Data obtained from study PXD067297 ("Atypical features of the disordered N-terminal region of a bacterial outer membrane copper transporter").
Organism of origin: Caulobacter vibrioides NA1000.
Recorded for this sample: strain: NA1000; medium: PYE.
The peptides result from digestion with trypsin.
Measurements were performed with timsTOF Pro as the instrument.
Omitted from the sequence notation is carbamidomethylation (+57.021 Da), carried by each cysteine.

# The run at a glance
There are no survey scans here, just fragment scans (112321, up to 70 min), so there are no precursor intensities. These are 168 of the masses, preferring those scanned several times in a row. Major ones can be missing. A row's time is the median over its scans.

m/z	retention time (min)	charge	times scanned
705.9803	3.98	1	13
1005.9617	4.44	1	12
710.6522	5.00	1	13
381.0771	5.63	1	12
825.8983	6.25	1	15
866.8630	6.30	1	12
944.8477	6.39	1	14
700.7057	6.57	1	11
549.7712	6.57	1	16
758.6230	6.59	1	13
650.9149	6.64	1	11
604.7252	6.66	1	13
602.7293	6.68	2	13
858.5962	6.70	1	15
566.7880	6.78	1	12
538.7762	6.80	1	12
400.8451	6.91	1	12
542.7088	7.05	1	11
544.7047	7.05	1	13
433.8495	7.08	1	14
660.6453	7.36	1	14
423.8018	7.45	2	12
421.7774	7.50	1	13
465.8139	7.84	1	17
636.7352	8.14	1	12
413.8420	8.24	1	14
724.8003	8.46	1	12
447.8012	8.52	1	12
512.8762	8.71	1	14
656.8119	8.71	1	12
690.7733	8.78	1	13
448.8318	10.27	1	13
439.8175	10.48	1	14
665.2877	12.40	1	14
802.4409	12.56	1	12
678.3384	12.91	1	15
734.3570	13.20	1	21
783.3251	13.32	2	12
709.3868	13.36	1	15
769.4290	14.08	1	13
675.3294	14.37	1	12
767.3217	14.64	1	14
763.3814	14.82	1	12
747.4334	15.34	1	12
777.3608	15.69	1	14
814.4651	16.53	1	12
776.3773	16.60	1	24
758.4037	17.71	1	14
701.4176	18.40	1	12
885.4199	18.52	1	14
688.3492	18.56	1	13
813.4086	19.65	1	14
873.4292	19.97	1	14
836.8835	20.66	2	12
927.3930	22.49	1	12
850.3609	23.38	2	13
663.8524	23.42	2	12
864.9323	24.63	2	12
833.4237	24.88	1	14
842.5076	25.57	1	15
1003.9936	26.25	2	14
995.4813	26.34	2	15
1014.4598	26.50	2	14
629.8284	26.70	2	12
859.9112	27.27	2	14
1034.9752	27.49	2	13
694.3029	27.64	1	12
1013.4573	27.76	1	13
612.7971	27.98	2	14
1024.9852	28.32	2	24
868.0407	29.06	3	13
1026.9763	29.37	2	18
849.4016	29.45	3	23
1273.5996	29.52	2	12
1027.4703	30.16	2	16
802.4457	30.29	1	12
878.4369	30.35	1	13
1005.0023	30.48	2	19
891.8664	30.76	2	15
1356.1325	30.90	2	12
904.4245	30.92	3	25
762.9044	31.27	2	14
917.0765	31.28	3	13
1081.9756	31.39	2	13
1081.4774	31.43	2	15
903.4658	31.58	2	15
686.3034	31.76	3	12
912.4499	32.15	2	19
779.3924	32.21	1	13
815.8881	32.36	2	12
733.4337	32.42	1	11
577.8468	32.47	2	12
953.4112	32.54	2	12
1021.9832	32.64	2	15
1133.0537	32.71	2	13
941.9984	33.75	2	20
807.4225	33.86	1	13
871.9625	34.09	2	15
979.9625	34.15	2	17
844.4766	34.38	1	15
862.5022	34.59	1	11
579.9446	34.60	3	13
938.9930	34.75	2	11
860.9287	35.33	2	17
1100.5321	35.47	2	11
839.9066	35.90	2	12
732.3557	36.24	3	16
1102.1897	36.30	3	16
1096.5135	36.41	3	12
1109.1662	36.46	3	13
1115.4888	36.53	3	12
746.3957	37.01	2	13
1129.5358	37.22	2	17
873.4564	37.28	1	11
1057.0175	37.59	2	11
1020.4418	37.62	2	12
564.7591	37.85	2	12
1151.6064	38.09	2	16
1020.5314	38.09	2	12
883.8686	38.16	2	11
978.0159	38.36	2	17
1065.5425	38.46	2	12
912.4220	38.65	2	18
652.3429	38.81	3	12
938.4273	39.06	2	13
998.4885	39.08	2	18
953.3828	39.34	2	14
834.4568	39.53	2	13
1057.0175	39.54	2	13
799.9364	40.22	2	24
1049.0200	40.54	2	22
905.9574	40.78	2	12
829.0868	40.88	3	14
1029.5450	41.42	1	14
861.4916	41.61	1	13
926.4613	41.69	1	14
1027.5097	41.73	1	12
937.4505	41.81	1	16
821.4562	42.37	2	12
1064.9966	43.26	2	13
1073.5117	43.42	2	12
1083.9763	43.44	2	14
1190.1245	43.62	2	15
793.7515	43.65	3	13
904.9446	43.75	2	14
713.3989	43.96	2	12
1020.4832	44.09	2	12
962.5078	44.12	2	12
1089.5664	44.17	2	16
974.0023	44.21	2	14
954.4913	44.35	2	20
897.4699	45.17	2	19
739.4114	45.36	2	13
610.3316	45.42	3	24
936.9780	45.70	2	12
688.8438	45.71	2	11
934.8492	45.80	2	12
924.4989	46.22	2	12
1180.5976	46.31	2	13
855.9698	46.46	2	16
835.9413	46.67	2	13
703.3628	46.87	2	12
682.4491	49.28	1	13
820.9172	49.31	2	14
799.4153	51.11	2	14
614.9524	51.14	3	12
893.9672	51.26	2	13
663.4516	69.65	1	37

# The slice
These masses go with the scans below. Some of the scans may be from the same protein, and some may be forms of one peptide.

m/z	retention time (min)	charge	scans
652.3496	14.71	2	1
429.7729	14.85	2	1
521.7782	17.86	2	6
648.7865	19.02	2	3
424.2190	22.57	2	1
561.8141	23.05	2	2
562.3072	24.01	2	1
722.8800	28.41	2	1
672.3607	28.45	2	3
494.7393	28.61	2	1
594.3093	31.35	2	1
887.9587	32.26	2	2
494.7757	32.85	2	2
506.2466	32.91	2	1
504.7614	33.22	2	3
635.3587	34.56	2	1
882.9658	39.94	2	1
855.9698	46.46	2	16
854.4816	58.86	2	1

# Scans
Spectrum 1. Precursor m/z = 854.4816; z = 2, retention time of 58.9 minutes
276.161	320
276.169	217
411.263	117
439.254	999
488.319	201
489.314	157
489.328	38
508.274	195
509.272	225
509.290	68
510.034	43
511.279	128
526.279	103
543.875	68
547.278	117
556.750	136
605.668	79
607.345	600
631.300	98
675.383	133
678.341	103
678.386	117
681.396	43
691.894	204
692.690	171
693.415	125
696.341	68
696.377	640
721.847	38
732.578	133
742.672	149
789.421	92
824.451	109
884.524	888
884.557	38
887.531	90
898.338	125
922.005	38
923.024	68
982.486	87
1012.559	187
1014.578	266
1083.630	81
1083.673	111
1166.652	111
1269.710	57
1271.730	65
Interpretation: (pyro)-QLTLSVAQPIADVITR, secure, 99%
Interpreted peaks:
276.161	320	?
276.169	217	y2
411.263	117	?
439.254	999	b4
488.319	201	y4
489.314	157	?
489.328	38	?
508.274	195	b5-H2O
509.272	225	?
509.290	68	?
510.034	43	?
511.279	128	?
526.279	103	b5
543.875	68	?
547.278	117	?
556.750	136	?
605.668	79	?
607.345	600	b6-H2O
631.300	98	?
675.383	133	?
678.341	103	?
678.386	117	b7-H2O
681.396	43	?
691.894	204	y13++
692.690	171	?
693.415	125	?
696.341	68	?
696.377	640	?
721.847	38	?
732.578	133	?
742.672	149	?
789.421	92	?
824.451	109	b8
884.524	888	y8
884.557	38	?
887.531	90	?
898.338	125	?
922.005	38	?
923.024	68	?
982.486	87	?
1012.559	187	y9
1014.578	266	?
1083.630	81	y10
1083.673	111	?
1166.652	111	?
1269.710	57	y12
1271.730	65	?

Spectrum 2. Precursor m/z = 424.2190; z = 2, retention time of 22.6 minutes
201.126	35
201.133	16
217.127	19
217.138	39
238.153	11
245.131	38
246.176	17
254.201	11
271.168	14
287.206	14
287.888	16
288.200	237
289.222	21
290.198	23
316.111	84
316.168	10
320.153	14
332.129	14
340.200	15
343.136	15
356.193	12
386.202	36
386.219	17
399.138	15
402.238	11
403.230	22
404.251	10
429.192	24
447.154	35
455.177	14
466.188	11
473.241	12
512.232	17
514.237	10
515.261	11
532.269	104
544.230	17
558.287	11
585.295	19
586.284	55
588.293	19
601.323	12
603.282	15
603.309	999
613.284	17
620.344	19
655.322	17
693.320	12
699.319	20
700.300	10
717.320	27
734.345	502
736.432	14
Interpretation: LMAEDIR, secure, 99%
Interpreted peaks:
201.126	35	?
201.133	16	?
217.127	19	?
217.138	39	a2
238.153	11	?
245.131	38	b2
246.176	17	?
254.201	11	?
271.168	14	?
287.206	14	?
287.888	16	?
288.200	237	y2
289.222	21	?
290.198	23	?
316.111	84	internal-AED
316.168	10	b3
320.153	14	?
332.129	14	internal-MAE
340.200	15	?
343.136	15	?
356.193	12	?
386.202	36	y3-NH3
386.219	17	?
399.138	15	?
402.238	11	?
403.230	22	y3
404.251	10	?
429.192	24	?
447.154	35	internal-MAED
455.177	14	?
466.188	11	?
473.241	12	?
512.232	17	?
514.237	10	?
515.261	11	?
532.269	104	y4
544.230	17	?
558.287	11	?
585.295	19	y5-H2O
586.284	55	y5-NH3
588.293	19	?
601.323	12	?
603.282	15	?
603.309	999	y5
613.284	17	?
620.344	19	?
655.322	17	b6-H2O
693.320	12	?
699.319	20	?
700.300	10	?
717.320	27	y6-NH3
734.345	502	y6
736.432	14	?

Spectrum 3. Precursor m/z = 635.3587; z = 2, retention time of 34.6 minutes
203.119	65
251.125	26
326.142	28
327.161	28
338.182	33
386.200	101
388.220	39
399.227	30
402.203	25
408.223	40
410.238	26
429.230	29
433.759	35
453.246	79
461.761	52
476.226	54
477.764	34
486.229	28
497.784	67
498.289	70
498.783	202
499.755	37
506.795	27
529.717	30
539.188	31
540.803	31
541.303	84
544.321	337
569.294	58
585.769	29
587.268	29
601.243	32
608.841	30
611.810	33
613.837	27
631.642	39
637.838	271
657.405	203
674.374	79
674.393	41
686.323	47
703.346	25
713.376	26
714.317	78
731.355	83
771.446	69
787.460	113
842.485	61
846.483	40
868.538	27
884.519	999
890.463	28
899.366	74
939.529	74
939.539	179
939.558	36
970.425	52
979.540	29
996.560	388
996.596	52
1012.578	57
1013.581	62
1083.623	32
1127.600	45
Relative to scan 1, the neutral mass is about 438.25 Da lighter. Shared peaks include scan 1's y8, y9 and y10. Moved by the same mass: scan 1's b8 to 386.200 (b4 here).
Interpretation: SVAQPIADVITR, uncertain, 55%
Interpreted peaks:
203.119	65	?
251.125	26	?
326.142	28	?
327.161	28	?
338.182	33	?
386.200	101	b4
388.220	39	?
399.227	30	internal-IADV
402.203	25	?
408.223	40	?
410.238	26	internal-AQPI
429.230	29	?
433.759	35	y8-H2O++
453.246	79	?
461.761	52	?
476.226	54	?
477.764	34	?
486.229	28	?
497.784	67	y9-H2O++
498.289	70	y9-NH3++
498.783	202	?
499.755	37	?
506.795	27	y9++
529.717	30	?
539.188	31	?
540.803	31	?
541.303	84	?
544.321	337	?
569.294	58	?
585.769	29	?
587.268	29	?
601.243	32	?
608.841	30	?
611.810	33	?
613.837	27	?
631.642	39	?
637.838	271	?
657.405	203	?
674.374	79	y6
674.393	41	?
686.323	47	?
703.346	25	?
713.376	26	?
714.317	78	?
731.355	83	?
771.446	69	?
787.460	113	y7
842.485	61	?
846.483	40	?
868.538	27	?
884.519	999	y8
890.463	28	?
899.366	74	?
939.529	74	?
939.539	179	?
939.558	36	?
970.425	52	?
979.540	29	?
996.560	388	?
996.596	52	?
1012.578	57	y9
1013.581	62	y9 isotope
1083.623	32	y10
1127.600	45	?

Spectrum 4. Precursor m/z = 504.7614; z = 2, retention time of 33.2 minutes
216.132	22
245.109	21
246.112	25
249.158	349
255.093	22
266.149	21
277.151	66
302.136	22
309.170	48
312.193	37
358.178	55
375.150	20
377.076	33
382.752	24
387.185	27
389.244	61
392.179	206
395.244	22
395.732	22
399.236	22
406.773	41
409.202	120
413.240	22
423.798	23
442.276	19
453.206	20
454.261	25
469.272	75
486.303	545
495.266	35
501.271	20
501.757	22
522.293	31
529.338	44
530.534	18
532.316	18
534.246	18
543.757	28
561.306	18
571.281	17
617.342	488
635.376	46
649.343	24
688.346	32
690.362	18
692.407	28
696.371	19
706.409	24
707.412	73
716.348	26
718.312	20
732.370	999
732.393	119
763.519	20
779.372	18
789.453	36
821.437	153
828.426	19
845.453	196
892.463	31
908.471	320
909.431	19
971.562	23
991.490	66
Interpretation: YLDMPLTR, secure, 99%
Interpreted peaks:
216.132	22	?
245.109	21	?
246.112	25	?
249.158	349	a2
255.093	22	?
266.149	21	?
277.151	66	b2
302.136	22	?
309.170	48	y5++
312.193	37	internal-PLT
358.178	55	y6-NH3++
375.150	20	?
377.076	33	?
382.752	24	?
387.185	27	?
389.244	61	y3
392.179	206	b3
395.244	22	?
395.732	22	?
399.236	22	?
406.773	41	?
409.202	120	?
413.240	22	?
423.798	23	?
442.276	19	?
453.206	20	?
454.261	25	?
469.272	75	y4-NH3
486.303	545	y4
495.266	35	?
501.271	20	?
501.757	22	?
522.293	31	?
529.338	44	?
530.534	18	?
532.316	18	?
534.246	18	?
543.757	28	?
561.306	18	?
571.281	17	?
617.342	488	y5
635.376	46	?
649.343	24	?
688.346	32	?
690.362	18	?
692.407	28	?
696.371	19	?
706.409	24	?
707.412	73	?
716.348	26	?
718.312	20	?
732.370	999	y6
732.393	119	?
763.519	20	?
779.372	18	?
789.453	36	?
821.437	153	?
828.426	19	y7-NH3
845.453	196	y7
892.463	31	?
908.471	320	?
909.431	19	?
971.562	23	?
991.490	66	?

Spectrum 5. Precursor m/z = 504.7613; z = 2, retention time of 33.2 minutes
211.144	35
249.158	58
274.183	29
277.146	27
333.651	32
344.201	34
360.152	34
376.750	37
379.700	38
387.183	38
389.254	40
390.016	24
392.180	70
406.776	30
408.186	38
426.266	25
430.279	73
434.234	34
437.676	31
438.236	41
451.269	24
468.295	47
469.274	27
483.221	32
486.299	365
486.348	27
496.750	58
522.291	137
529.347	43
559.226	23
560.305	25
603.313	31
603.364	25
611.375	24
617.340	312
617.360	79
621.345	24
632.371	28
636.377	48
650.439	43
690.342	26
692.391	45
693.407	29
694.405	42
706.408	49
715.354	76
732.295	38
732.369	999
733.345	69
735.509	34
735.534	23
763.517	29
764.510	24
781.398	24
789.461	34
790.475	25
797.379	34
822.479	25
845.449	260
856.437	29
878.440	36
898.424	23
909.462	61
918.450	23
The same precursor as scan 4 and at about the same time. Recurring here: that scan's b3, y3, y4, y5, y6 and y7.
Interpretation: YLDMPLTR, secure, 99%
Interpreted peaks:
211.144	35	internal-PL
249.158	58	a2
274.183	29	?
277.146	27	?
333.651	32	?
344.201	34	?
360.152	34	?
376.750	37	?
379.700	38	?
387.183	38	?
389.254	40	y3
390.016	24	?
392.180	70	b3
406.776	30	?
408.186	38	?
426.266	25	?
430.279	73	?
434.234	34	?
437.676	31	?
438.236	41	?
451.269	24	?
468.295	47	y4-H2O
469.274	27	y4-NH3
483.221	32	?
486.299	365	y4
486.348	27	?
496.750	58	?
522.291	137	?
529.347	43	?
559.226	23	?
560.305	25	?
603.313	31	?
603.364	25	?
611.375	24	?
617.340	312	y5
617.360	79	?
621.345	24	?
632.371	28	?
636.377	48	?
650.439	43	?
690.342	26	?
692.391	45	?
693.407	29	?
694.405	42	?
706.408	49	?
715.354	76	b6-H2O
732.295	38	?
732.369	999	y6
733.345	69	b6
735.509	34	?
735.534	23	?
763.517	29	?
764.510	24	?
781.398	24	?
789.461	34	?
790.475	25	?
797.379	34	?
822.479	25	?
845.449	260	y7
856.437	29	?
878.440	36	?
898.424	23	?
909.462	61	?
918.450	23	?

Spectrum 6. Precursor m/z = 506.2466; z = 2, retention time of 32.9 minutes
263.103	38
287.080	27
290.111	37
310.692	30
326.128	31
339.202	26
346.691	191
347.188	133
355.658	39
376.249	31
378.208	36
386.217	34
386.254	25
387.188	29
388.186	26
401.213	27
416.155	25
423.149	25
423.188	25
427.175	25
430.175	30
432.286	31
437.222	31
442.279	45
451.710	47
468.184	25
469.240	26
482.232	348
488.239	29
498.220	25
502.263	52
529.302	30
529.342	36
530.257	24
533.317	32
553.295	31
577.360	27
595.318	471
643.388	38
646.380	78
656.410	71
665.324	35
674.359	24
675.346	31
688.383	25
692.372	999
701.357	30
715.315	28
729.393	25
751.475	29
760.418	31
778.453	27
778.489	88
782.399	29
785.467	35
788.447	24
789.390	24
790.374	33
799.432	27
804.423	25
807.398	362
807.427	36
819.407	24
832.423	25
Interpretation: GFDPLGSYR, secure, 99%
Interpreted peaks:
263.103	38	internal-FD
287.080	27	?
290.111	37	?
310.692	30	?
326.128	31	?
339.202	26	?
346.691	191	y6++
347.188	133	?
355.658	39	?
376.249	31	?
378.208	36	?
386.217	34	?
386.254	25	?
387.188	29	?
388.186	26	?
401.213	27	?
416.155	25	?
423.149	25	?
423.188	25	?
427.175	25	?
430.175	30	?
432.286	31	?
437.222	31	?
442.279	45	?
451.710	47	?
468.184	25	?
469.240	26	?
482.232	348	y4
488.239	29	?
498.220	25	?
502.263	52	a5
529.302	30	?
529.342	36	?
530.257	24	b5
533.317	32	?
553.295	31	?
577.360	27	?
595.318	471	y5
643.388	38	?
646.380	78	?
656.410	71	?
665.324	35	?
674.359	24	y6-H2O
675.346	31	y6-NH3
688.383	25	?
692.372	999	y6
701.357	30	?
715.315	28	?
729.393	25	?
751.475	29	?
760.418	31	?
778.453	27	?
778.489	88	?
782.399	29	?
785.467	35	?
788.447	24	?
789.390	24	y7-H2O
790.374	33	y7-NH3
799.432	27	?
804.423	25	?
807.398	362	y7
807.427	36	?
819.407	24	?
832.423	25	?

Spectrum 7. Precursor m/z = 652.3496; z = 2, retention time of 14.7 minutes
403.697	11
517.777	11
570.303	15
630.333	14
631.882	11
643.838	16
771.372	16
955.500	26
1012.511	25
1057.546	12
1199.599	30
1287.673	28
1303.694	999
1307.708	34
Interpretation: NRPQSTSALTTK, uncertain, 60%
Interpreted peaks:
403.697	11	?
517.777	11	?
570.303	15	b11-H2O++
630.333	14	?
631.882	11	?
643.838	16	prec-NH3++
771.372	16	b7
955.500	26	b9
1012.511	25	?
1057.546	12	?
1199.599	30	?
1287.673	28	?
1303.694	999	prec
1307.708	34	?

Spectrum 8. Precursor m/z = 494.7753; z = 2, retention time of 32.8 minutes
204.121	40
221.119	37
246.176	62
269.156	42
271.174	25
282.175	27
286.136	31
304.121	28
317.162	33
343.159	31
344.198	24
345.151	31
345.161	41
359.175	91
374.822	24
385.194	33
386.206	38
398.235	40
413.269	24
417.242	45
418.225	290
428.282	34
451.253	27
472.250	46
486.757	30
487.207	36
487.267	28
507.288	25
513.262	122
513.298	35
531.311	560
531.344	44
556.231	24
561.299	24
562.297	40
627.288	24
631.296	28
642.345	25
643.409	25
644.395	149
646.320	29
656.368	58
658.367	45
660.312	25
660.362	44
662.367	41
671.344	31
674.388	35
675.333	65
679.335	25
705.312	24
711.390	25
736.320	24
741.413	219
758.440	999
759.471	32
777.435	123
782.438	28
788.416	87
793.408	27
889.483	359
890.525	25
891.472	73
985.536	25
Interpretation: VMNIIGDVK, secure, 99%
Interpreted peaks:
204.121	40	?
221.119	37	?
246.176	62	y2
269.156	42	?
271.174	25	?
282.175	27	?
286.136	31	internal-IGD
304.121	28	?
317.162	33	a3
343.159	31	?
344.198	24	?
345.151	31	?
345.161	41	b3
359.175	91	internal-MNI
374.822	24	?
385.194	33	?
386.206	38	?
398.235	40	?
413.269	24	?
417.242	45	?
418.225	290	y4
428.282	34	?
451.253	27	?
472.250	46	?
486.757	30	?
487.207	36	?
487.267	28	?
507.288	25	?
513.262	122	?
513.298	35	y5-H2O
531.311	560	y5
531.344	44	?
556.231	24	?
561.299	24	?
562.297	40	?
627.288	24	?
631.296	28	?
642.345	25	?
643.409	25	?
644.395	149	y6
646.320	29	?
656.368	58	?
658.367	45	?
660.312	25	?
660.362	44	?
662.367	41	?
671.344	31	?
674.388	35	?
675.333	65	?
679.335	25	?
705.312	24	?
711.390	25	?
736.320	24	?
741.413	219	y7-NH3
758.440	999	y7
759.471	32	?
777.435	123	?
782.438	28	?
788.416	87	?
793.408	27	?
889.483	359	y8
890.525	25	?
891.472	73	?
985.536	25	?

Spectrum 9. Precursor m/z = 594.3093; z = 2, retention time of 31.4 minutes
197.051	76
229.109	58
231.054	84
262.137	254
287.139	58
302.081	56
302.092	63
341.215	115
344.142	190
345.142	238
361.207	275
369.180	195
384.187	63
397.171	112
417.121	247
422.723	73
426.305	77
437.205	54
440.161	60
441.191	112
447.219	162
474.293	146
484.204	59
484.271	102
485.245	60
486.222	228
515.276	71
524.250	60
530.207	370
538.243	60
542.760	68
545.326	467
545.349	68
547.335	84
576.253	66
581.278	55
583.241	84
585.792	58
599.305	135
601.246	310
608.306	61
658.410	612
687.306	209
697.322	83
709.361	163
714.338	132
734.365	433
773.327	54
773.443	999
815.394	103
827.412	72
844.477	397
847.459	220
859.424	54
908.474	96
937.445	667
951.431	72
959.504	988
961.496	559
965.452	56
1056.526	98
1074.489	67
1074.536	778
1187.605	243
Interpretation: LDDADLAIVDK, secure, 99%
Interpreted peaks:
197.051	76	?
229.109	58	?
231.054	84	?
262.137	254	y2
287.139	58	?
302.081	56	?
302.092	63	?
341.215	115	?
344.142	190	b3
345.142	238	?
361.207	275	y3
369.180	195	?
384.187	63	?
397.171	112	b4-H2O
417.121	247	?
422.723	73	?
426.305	77	?
437.205	54	?
440.161	60	?
441.191	112	?
447.219	162	?
474.293	146	y4
484.204	59	?
484.271	102	?
485.245	60	?
486.222	228	?
515.276	71	?
524.250	60	?
530.207	370	b5
538.243	60	?
542.760	68	?
545.326	467	y5
545.349	68	?
547.335	84	?
576.253	66	?
581.278	55	?
583.241	84	?
585.792	58	prec-NH3++
599.305	135	?
601.246	310	?
608.306	61	?
658.410	612	y6
687.306	209	?
697.322	83	?
709.361	163	?
714.338	132	b7
734.365	433	?
773.327	54	?
773.443	999	y7
815.394	103	?
827.412	72	b8
844.477	397	y8
847.459	220	?
859.424	54	?
908.474	96	b9-H2O
937.445	667	?
951.431	72	?
959.504	988	y9
961.496	559	?
965.452	56	?
1056.526	98	y10-H2O
1074.489	67	?
1074.536	778	y10
1187.605	243	prec

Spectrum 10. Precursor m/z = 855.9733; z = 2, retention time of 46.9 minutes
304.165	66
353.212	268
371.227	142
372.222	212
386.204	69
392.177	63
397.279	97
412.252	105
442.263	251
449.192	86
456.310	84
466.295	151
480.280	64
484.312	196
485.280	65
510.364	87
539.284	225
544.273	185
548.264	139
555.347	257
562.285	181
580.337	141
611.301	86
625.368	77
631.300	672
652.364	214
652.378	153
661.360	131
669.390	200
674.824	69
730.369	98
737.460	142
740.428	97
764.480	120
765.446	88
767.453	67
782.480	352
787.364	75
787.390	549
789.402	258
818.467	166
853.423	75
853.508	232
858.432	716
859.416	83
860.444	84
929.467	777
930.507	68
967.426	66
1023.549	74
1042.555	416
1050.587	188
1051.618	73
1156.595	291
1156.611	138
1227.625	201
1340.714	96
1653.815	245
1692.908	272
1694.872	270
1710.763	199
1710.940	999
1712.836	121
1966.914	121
Interpretation: LASVIANLAAGVSGDGAPK, secure, 99%
Interpreted peaks:
304.165	66	?
353.212	268	b4-H2O
371.227	142	b4
372.222	212	y4
386.204	69	?
392.177	63	?
397.279	97	?
412.252	105	internal-IANL
442.263	251	?
449.192	86	?
456.310	84	?
466.295	151	b5-H2O
480.280	64	?
484.312	196	b5
485.280	65	?
510.364	87	?
539.284	225	?
544.273	185	y6
548.264	139	?
555.347	257	b6
562.285	181	?
580.337	141	?
611.301	86	?
625.368	77	?
631.300	672	y7
652.364	214	b7-NH3
652.378	153	?
661.360	131	?
669.390	200	b7
674.824	69	?
730.369	98	y8
737.460	142	?
740.428	97	?
764.480	120	?
765.446	88	b8-NH3
767.453	67	?
782.480	352	b8
787.364	75	?
787.390	549	y9
789.402	258	?
818.467	166	?
853.423	75	?
853.508	232	b9
858.432	716	y10
859.416	83	?
860.444	84	?
929.467	777	y11
930.507	68	?
967.426	66	?
1023.549	74	?
1042.555	416	y12
1050.587	188	?
1051.618	73	?
1156.595	291	y13
1156.611	138	?
1227.625	201	y14
1340.714	96	y15
1653.815	245	?
1692.908	272	?
1694.872	270	?
1710.763	199	?
1710.940	999	prec
1712.836	121	?
1966.914	121	?

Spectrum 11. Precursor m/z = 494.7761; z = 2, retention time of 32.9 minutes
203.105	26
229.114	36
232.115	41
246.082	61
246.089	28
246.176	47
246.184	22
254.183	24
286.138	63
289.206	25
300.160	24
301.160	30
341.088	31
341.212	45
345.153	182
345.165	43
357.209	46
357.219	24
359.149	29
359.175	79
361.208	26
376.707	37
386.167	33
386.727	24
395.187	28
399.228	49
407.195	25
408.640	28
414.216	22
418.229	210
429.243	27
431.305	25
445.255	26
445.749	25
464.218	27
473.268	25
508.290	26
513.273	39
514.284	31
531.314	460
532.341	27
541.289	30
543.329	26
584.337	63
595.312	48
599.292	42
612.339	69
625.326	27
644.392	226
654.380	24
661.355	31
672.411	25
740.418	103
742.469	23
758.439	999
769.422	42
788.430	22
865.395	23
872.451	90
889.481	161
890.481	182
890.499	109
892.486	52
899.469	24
The same precursor as scan 8 and at about the same time. Recurring here: that scan's b3, y2, y4, y5, y6, y7 and y8.
Interpretation: VMNIIGDVK, secure, 99%
Interpreted peaks:
203.105	26	?
229.114	36	?
232.115	41	?
246.082	61	?
246.089	28	internal-MN
246.176	47	?
246.184	22	y2
254.183	24	?
286.138	63	internal-IGD
289.206	25	?
300.160	24	?
301.160	30	?
341.088	31	?
341.212	45	?
345.153	182	b3
345.165	43	?
357.209	46	?
357.219	24	?
359.149	29	?
359.175	79	internal-MNI
361.208	26	y3
376.707	37	?
386.167	33	?
386.727	24	?
395.187	28	?
399.228	49	?
407.195	25	?
408.640	28	?
414.216	22	?
418.229	210	y4
429.243	27	?
431.305	25	?
445.255	26	?
445.749	25	?
464.218	27	?
473.268	25	?
508.290	26	?
513.273	39	?
514.284	31	y5-NH3
531.314	460	y5
532.341	27	?
541.289	30	?
543.329	26	?
584.337	63	?
595.312	48	?
599.292	42	?
612.339	69	?
625.326	27	?
644.392	226	y6
654.380	24	?
661.355	31	?
672.411	25	?
740.418	103	?
742.469	23	?
758.439	999	y7
769.422	42	?
788.430	22	?
865.395	23	?
872.451	90	y8-NH3
889.481	161	y8
890.481	182	y8 isotope
890.499	109	?
892.486	52	?
899.469	24	?

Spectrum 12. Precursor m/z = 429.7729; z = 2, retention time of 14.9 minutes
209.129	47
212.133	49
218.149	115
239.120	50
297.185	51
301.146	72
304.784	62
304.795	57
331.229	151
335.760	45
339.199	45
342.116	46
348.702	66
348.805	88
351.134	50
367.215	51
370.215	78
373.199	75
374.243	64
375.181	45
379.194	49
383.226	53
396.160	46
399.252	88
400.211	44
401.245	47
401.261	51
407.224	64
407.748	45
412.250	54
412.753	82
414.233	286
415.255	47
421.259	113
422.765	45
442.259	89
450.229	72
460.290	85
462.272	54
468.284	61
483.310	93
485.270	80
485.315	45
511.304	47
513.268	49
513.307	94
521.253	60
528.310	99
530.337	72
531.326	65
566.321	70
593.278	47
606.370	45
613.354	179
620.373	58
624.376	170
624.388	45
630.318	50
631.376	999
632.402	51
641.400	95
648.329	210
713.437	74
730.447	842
Interpretation: KVTAQLAK, probable, 95%
Interpreted peaks:
209.129	47	?
212.133	49	?
218.149	115	y2
239.120	50	?
297.185	51	?
301.146	72	?
304.784	62	?
304.795	57	?
331.229	151	y3
335.760	45	?
339.199	45	?
342.116	46	?
348.702	66	?
348.805	88	?
351.134	50	?
367.215	51	?
370.215	78	?
373.199	75	?
374.243	64	?
375.181	45	?
379.194	49	?
383.226	53	b4-NH3
396.160	46	?
399.252	88	?
400.211	44	?
401.245	47	?
401.261	51	?
407.224	64	?
407.748	45	?
412.250	54	?
412.753	82	?
414.233	286	internal-TAQL
415.255	47	?
421.259	113	prec-NH3++
422.765	45	?
442.259	89	y4-NH3
450.229	72	?
460.290	85	?
462.272	54	?
468.284	61	?
483.310	93	?
485.270	80	?
485.315	45	?
511.304	47	?
513.268	49	?
513.307	94	y5-NH3
521.253	60	?
528.310	99	b5
530.337	72	y5
531.326	65	?
566.321	70	?
593.278	47	?
606.370	45	?
613.354	179	?
620.373	58	?
624.376	170	b6-NH3
624.388	45	?
630.318	50	?
631.376	999	y6
632.402	51	?
641.400	95	b6
648.329	210	?
713.437	74	?
730.447	842	y7

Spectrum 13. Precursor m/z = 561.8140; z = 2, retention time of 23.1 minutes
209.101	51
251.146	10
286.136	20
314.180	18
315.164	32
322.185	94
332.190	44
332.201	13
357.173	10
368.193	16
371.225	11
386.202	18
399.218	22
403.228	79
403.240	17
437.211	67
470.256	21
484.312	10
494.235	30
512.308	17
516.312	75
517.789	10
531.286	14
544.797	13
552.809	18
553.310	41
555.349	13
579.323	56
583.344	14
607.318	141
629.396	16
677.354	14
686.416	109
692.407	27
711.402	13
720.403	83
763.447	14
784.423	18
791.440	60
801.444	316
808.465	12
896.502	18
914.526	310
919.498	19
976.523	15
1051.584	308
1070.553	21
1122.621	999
Interpretation: AHIDGLIAQGK, secure, 99%
Interpreted peaks:
209.101	51	b2
251.146	10	?
286.136	20	internal-IDG
314.180	18	y3-H2O
315.164	32	y3-NH3
322.185	94	b3
332.190	44	y3
332.201	13	?
357.173	10	?
368.193	16	?
371.225	11	?
386.202	18	y4-NH3
399.218	22	?
403.228	79	y4
403.240	17	?
437.211	67	b4
470.256	21	?
484.312	10	?
494.235	30	b5
512.308	17	?
516.312	75	y5
517.789	10	y10-NH3++
531.286	14	?
544.797	13	?
552.809	18	prec-H2O++
553.310	41	?
555.349	13	?
579.323	56	a6
583.344	14	?
607.318	141	b6
629.396	16	y6
677.354	14	?
686.416	109	y7
692.407	27	a7
711.402	13	?
720.403	83	b7
763.447	14	a8
784.423	18	y8-NH3
791.440	60	b8
801.444	316	y8
808.465	12	?
896.502	18	?
914.526	310	y9
919.498	19	b9
976.523	15	b10
1051.584	308	y10
1070.553	21	?
1122.621	999	prec

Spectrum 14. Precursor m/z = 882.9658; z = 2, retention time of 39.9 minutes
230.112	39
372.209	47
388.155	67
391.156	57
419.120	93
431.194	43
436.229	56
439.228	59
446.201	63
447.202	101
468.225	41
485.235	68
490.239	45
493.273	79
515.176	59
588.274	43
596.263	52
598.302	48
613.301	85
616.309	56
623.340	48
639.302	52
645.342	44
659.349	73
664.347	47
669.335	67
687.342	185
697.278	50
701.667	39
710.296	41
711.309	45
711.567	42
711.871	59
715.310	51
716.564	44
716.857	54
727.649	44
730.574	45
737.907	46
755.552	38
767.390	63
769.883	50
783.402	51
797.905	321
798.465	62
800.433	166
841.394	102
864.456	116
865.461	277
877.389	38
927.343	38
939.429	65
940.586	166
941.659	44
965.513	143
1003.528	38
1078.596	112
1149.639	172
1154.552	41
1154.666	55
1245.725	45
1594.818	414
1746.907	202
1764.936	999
Interpretation: GLGPQYALTTVNGQAFK, probable, 90%
Interpreted peaks:
230.112	39	?
372.209	47	?
388.155	67	?
391.156	57	?
419.120	93	?
431.194	43	?
436.229	56	?
439.228	59	?
446.201	63	internal-GPQY
447.202	101	?
468.225	41	?
485.235	68	?
490.239	45	?
493.273	79	y4
515.176	59	?
588.274	43	?
596.263	52	?
598.302	48	b6-H2O
613.301	85	?
616.309	56	b6
623.340	48	?
639.302	52	?
645.342	44	?
659.349	73	a7
664.347	47	y6
669.335	67	b7-H2O
687.342	185	b7
697.278	50	?
701.667	39	?
710.296	41	?
711.309	45	?
711.567	42	?
711.871	59	y13-H2O++
715.310	51	?
716.564	44	?
716.857	54	?
727.649	44	?
730.574	45	?
737.907	46	?
755.552	38	?
767.390	63	?
769.883	50	?
783.402	51	b8-NH3
797.905	321	y15++
798.465	62	?
800.433	166	b8
841.394	102	?
864.456	116	y8
865.461	277	?
877.389	38	?
927.343	38	?
939.429	65	?
940.586	166	?
941.659	44	?
965.513	143	y9
1003.528	38	?
1078.596	112	y10
1149.639	172	y11
1154.552	41	?
1154.666	55	?
1245.725	45	?
1594.818	414	y15
1746.907	202	?
1764.936	999	prec

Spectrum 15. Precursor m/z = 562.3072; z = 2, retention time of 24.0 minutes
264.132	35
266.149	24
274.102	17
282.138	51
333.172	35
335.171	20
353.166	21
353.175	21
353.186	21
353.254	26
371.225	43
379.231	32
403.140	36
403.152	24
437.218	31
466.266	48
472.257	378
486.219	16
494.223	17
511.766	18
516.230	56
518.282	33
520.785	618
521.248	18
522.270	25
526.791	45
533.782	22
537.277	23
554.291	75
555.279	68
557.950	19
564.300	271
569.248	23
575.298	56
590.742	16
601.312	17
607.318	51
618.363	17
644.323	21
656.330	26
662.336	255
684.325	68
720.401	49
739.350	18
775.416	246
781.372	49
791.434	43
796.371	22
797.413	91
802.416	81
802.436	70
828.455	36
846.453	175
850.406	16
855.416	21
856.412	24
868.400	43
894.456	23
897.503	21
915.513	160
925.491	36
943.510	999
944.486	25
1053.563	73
Interpretation: none found

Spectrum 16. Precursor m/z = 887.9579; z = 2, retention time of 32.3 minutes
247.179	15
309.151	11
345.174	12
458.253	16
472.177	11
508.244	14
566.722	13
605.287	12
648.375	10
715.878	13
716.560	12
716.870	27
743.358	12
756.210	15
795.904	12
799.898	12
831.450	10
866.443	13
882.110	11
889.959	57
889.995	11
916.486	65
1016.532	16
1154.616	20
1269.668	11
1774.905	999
Interpretation: SVSAYITHGVLSGAAADR, uncertain, 60%
Interpreted peaks:
247.179	15	?
309.151	11	?
345.174	12	b4
458.253	16	?
472.177	11	?
508.244	14	b5
566.722	13	?
605.287	12	?
648.375	10	?
715.878	13	y14++
716.560	12	?
716.870	27	?
743.358	12	y8-NH3
756.210	15	?
795.904	12	?
799.898	12	?
831.450	10	?
866.443	13	?
882.110	11	?
889.959	57	?
889.995	11	?
916.486	65	y10
1016.532	16	?
1154.616	20	?
1269.668	11	?
1774.905	999	prec

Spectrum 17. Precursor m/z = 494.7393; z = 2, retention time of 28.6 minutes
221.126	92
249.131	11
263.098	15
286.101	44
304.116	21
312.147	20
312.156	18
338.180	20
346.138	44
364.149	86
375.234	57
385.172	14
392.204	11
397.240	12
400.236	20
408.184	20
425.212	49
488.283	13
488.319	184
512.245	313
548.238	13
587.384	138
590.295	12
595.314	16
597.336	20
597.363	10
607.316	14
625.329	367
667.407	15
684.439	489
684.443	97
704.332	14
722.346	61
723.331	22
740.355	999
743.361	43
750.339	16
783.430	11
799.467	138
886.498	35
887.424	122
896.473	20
Interpretation: TFDLSSYR, secure, 99%
Interpreted peaks:
221.126	92	a2
249.131	11	?
263.098	15	?
286.101	44	?
304.116	21	?
312.147	20	?
312.156	18	?
338.180	20	y2
346.138	44	b3-H2O
364.149	86	b3
375.234	57	?
385.172	14	?
392.204	11	?
397.240	12	?
400.236	20	?
408.184	20	y3-NH3
425.212	49	y3
488.283	13	?
488.319	184	?
512.245	313	y4
548.238	13	?
587.384	138	?
590.295	12	?
595.314	16	?
597.336	20	?
597.363	10	?
607.316	14	y5-H2O
625.329	367	y5
667.407	15	?
684.439	489	?
684.443	97	?
704.332	14	?
722.346	61	y6-H2O
723.331	22	y6-NH3
740.355	999	y6
743.361	43	?
750.339	16	?
783.430	11	?
799.467	138	?
886.498	35	?
887.424	122	y7
896.473	20	?

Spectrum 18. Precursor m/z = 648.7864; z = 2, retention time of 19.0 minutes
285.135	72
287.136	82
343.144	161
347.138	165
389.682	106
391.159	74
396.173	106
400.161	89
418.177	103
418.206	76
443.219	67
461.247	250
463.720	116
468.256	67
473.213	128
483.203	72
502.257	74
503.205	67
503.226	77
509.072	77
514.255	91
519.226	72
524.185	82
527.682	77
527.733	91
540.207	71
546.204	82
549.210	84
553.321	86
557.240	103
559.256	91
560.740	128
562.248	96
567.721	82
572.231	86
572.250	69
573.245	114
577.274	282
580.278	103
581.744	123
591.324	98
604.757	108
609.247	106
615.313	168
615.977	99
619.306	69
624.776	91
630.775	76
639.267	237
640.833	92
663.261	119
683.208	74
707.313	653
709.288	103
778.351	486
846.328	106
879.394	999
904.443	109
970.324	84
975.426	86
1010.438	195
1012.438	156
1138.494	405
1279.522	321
Interpretation: ASQMTAMDNATR, secure, 99%
Interpreted peaks:
285.135	72	?
287.136	82	b3
343.144	161	?
347.138	165	internal-SQM
389.682	106	y7++
391.159	74	?
396.173	106	?
400.161	89	b4-H2O
418.177	103	b4
418.206	76	?
443.219	67	?
461.247	250	y4
463.720	116	?
468.256	67	?
473.213	128	?
483.203	72	?
502.257	74	?
503.205	67	?
503.226	77	?
509.072	77	?
514.255	91	?
519.226	72	b5
524.185	82	?
527.682	77	?
527.733	91	?
540.207	71	?
546.204	82	?
549.210	84	?
553.321	86	?
557.240	103	?
559.256	91	y5-NH3
560.740	128	y10-H2O++
562.248	96	?
567.721	82	?
572.231	86	?
572.250	69	b6-H2O
573.245	114	?
577.274	282	?
580.278	103	?
581.744	123	?
591.324	98	?
604.757	108	y11-NH3++
609.247	106	?
615.313	168	?
615.977	99	?
619.306	69	?
624.776	91	?
630.775	76	?
639.267	237	?
640.833	92	?
663.261	119	?
683.208	74	?
707.313	653	y6
709.288	103	?
778.351	486	y7
846.328	106	?
879.394	999	y8
904.443	109	?
970.324	84	?
975.426	86	?
1010.438	195	y9
1012.438	156	?
1138.494	405	y10
1279.522	321	?

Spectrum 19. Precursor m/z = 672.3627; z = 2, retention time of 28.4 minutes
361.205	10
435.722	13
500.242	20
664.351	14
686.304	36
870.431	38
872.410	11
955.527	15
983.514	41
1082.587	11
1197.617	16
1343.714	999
Against scan 9, the neutral mass is about 156.11 Da heavier. Recurring here: scan 9's y3. Moved by the same mass: that scan's b3 to 500.242 (b4 here), b5 to 686.304 (b6 here), b7 to 870.431 (b8 here), b8 to 983.514 (b9 here).
Interpretation: RLDDADLAIVDK, secure, 99%
Interpreted peaks:
361.205	10	y3
435.722	13	b8++
500.242	20	b4
664.351	14	?
686.304	36	b6
870.431	38	b8
872.410	11	?
955.527	15	?
983.514	41	b9
1082.587	11	b10
1197.617	16	b11
1343.714	999	prec

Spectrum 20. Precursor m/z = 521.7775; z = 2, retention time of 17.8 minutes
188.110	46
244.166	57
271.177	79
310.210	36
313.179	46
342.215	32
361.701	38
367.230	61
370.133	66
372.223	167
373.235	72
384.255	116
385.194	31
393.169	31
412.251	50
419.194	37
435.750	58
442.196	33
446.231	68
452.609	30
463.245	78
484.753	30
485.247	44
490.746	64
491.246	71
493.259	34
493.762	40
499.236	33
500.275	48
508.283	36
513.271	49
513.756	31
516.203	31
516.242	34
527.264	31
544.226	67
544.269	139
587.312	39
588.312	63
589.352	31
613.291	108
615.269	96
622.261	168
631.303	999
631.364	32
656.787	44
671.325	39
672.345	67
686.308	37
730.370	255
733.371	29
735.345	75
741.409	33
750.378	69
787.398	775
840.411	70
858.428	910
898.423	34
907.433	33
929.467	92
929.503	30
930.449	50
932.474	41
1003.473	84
Relative to scan 10, this peptide measures about 668.39 Da lighter. Recurring here: scan 10's y4, y6, y7, y8, y9, y10 and y11.
Interpretation: LAAGVSGDGAPK, secure, 99%
Interpreted peaks:
188.110	46	?
244.166	57	y2
271.177	79	?
310.210	36	?
313.179	46	?
342.215	32	?
361.701	38	?
367.230	61	?
370.133	66	?
372.223	167	y4
373.235	72	?
384.255	116	?
385.194	31	y9-H2O++
393.169	31	?
412.251	50	b5
419.194	37	?
435.750	58	?
442.196	33	?
446.231	68	?
452.609	30	?
463.245	78	?
484.753	30	?
485.247	44	?
490.746	64	?
491.246	71	?
493.259	34	?
493.762	40	?
499.236	33	?
500.275	48	?
508.283	36	?
513.271	49	prec-NH3++
513.756	31	?
516.203	31	?
516.242	34	?
527.264	31	?
544.226	67	?
544.269	139	y6
587.312	39	?
588.312	63	?
589.352	31	?
613.291	108	y7-H2O
615.269	96	?
622.261	168	?
631.303	999	y7
631.364	32	?
656.787	44	?
671.325	39	b8
672.345	67	?
686.308	37	?
730.370	255	y8
733.371	29	?
735.345	75	?
741.409	33	?
750.378	69	?
787.398	775	y9
840.411	70	y10-H2O
858.428	910	y10
898.423	34	?
907.433	33	?
929.467	92	y11
929.503	30	?
930.449	50	?
932.474	41	?
1003.473	84	?

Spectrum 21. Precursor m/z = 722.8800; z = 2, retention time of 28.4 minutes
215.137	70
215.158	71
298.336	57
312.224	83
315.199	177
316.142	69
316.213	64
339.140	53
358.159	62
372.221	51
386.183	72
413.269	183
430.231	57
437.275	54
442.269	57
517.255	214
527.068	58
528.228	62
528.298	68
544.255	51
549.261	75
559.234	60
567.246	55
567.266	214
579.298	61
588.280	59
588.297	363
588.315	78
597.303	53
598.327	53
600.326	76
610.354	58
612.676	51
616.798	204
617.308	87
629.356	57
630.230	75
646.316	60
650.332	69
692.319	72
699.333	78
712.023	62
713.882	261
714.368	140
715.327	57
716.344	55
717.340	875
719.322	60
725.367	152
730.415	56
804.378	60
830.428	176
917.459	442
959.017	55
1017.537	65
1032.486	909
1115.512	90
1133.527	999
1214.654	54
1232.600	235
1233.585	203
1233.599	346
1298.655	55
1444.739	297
Interpretation: LVVTDSIEASDPAK, secure, 99%
Interpreted peaks:
215.137	70	?
215.158	71	?
298.336	57	?
312.224	83	b3
315.199	177	y3
316.142	69	?
316.213	64	?
339.140	53	?
358.159	62	?
372.221	51	?
386.183	72	?
413.269	183	b4
430.231	57	y4
437.275	54	?
442.269	57	?
517.255	214	y5
527.068	58	?
528.228	62	?
528.298	68	b5
544.255	51	?
549.261	75	?
559.234	60	?
567.246	55	?
567.266	214	y11++
579.298	61	?
588.280	59	?
588.297	363	y6
588.315	78	?
597.303	53	?
598.327	53	?
600.326	76	?
610.354	58	?
612.676	51	?
616.798	204	y12++
617.308	87	?
629.356	57	?
630.230	75	?
646.316	60	?
650.332	69	?
692.319	72	?
699.333	78	y7-H2O
712.023	62	?
713.882	261	prec-H2O++
714.368	140	prec-NH3++
715.327	57	?
716.344	55	?
717.340	875	y7
719.322	60	?
725.367	152	?
730.415	56	?
804.378	60	?
830.428	176	y8
917.459	442	y9
959.017	55	?
1017.537	65	?
1032.486	909	y10
1115.512	90	y11-H2O
1133.527	999	y11
1214.654	54	?
1232.600	235	y12
1233.585	203	?
1233.599	346	y12 isotope
1298.655	55	b13
1444.739	297	prec

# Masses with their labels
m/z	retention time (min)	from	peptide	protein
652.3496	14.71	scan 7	NRPQSTSALTTK (uncertain)	TonB-dependent receptor (A0A0H3C423), if the peptide is right
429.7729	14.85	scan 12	KVTAQLAK	atpG
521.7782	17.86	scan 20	LAAGVSGDGAPK	atpG
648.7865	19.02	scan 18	ASQMTAMDNATR	atpG
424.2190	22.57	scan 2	LMAEDIR	prs
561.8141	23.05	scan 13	AHIDGLIAQGK	atpG
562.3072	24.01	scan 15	unassigned	-
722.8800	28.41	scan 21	LVVTDSIEASDPAK	prs
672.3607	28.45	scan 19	RLDDADLAIVDK	prs
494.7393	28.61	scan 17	TFDLSSYR	atpG
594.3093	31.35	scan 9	LDDADLAIVDK	prs
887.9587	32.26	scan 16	SVSAYITHGVLSGAAADR (uncertain)	prs, if the peptide is right
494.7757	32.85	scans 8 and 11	VMNIIGDVK	prs
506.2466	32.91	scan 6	GFDPLGSYR	TonB-dependent receptor (A0A0H3C423)
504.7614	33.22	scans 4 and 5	YLDMPLTR	prs
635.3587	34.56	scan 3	SVAQPIADVITR (uncertain)	atpG, if the peptide is right
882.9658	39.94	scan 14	GLGPQYALTTVNGQAFK	TonB-dependent receptor (A0A0H3C423)
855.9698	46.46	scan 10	LASVIANLAAGVSGDGAPK	atpG
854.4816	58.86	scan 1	(pyro)-QLTLSVAQPIADVITR	atpG

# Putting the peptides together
- Scans 1, 10, 12, 13, 17, 18 and 20: 7 peptides of ATP synthase gamma chain (atpG, B8H5I1). These scans cover residues 49-67, 103-113, 123-130, 139-162 and 245-256 of its 291 residues. Scan 3 may belong here too.
- Scans 2, 4, 5, 8, 9, 11, 19 and 21: 6 peptides of Ribose-phosphate pyrophosphokinase (prs, B8GZV1). These scans cover residues 19-26, 147-153, 181-192, 202-210 and 267-280 of its 312 residues. Scan 16 may belong here too.
- Scans 6 and 14: 2 peptides of TonB-dependent receptor (CCNA_00573, A0A0H3C423). These scans cover residues 145-161 and 558-566 of its 923 residues. Scan 7 may belong here too.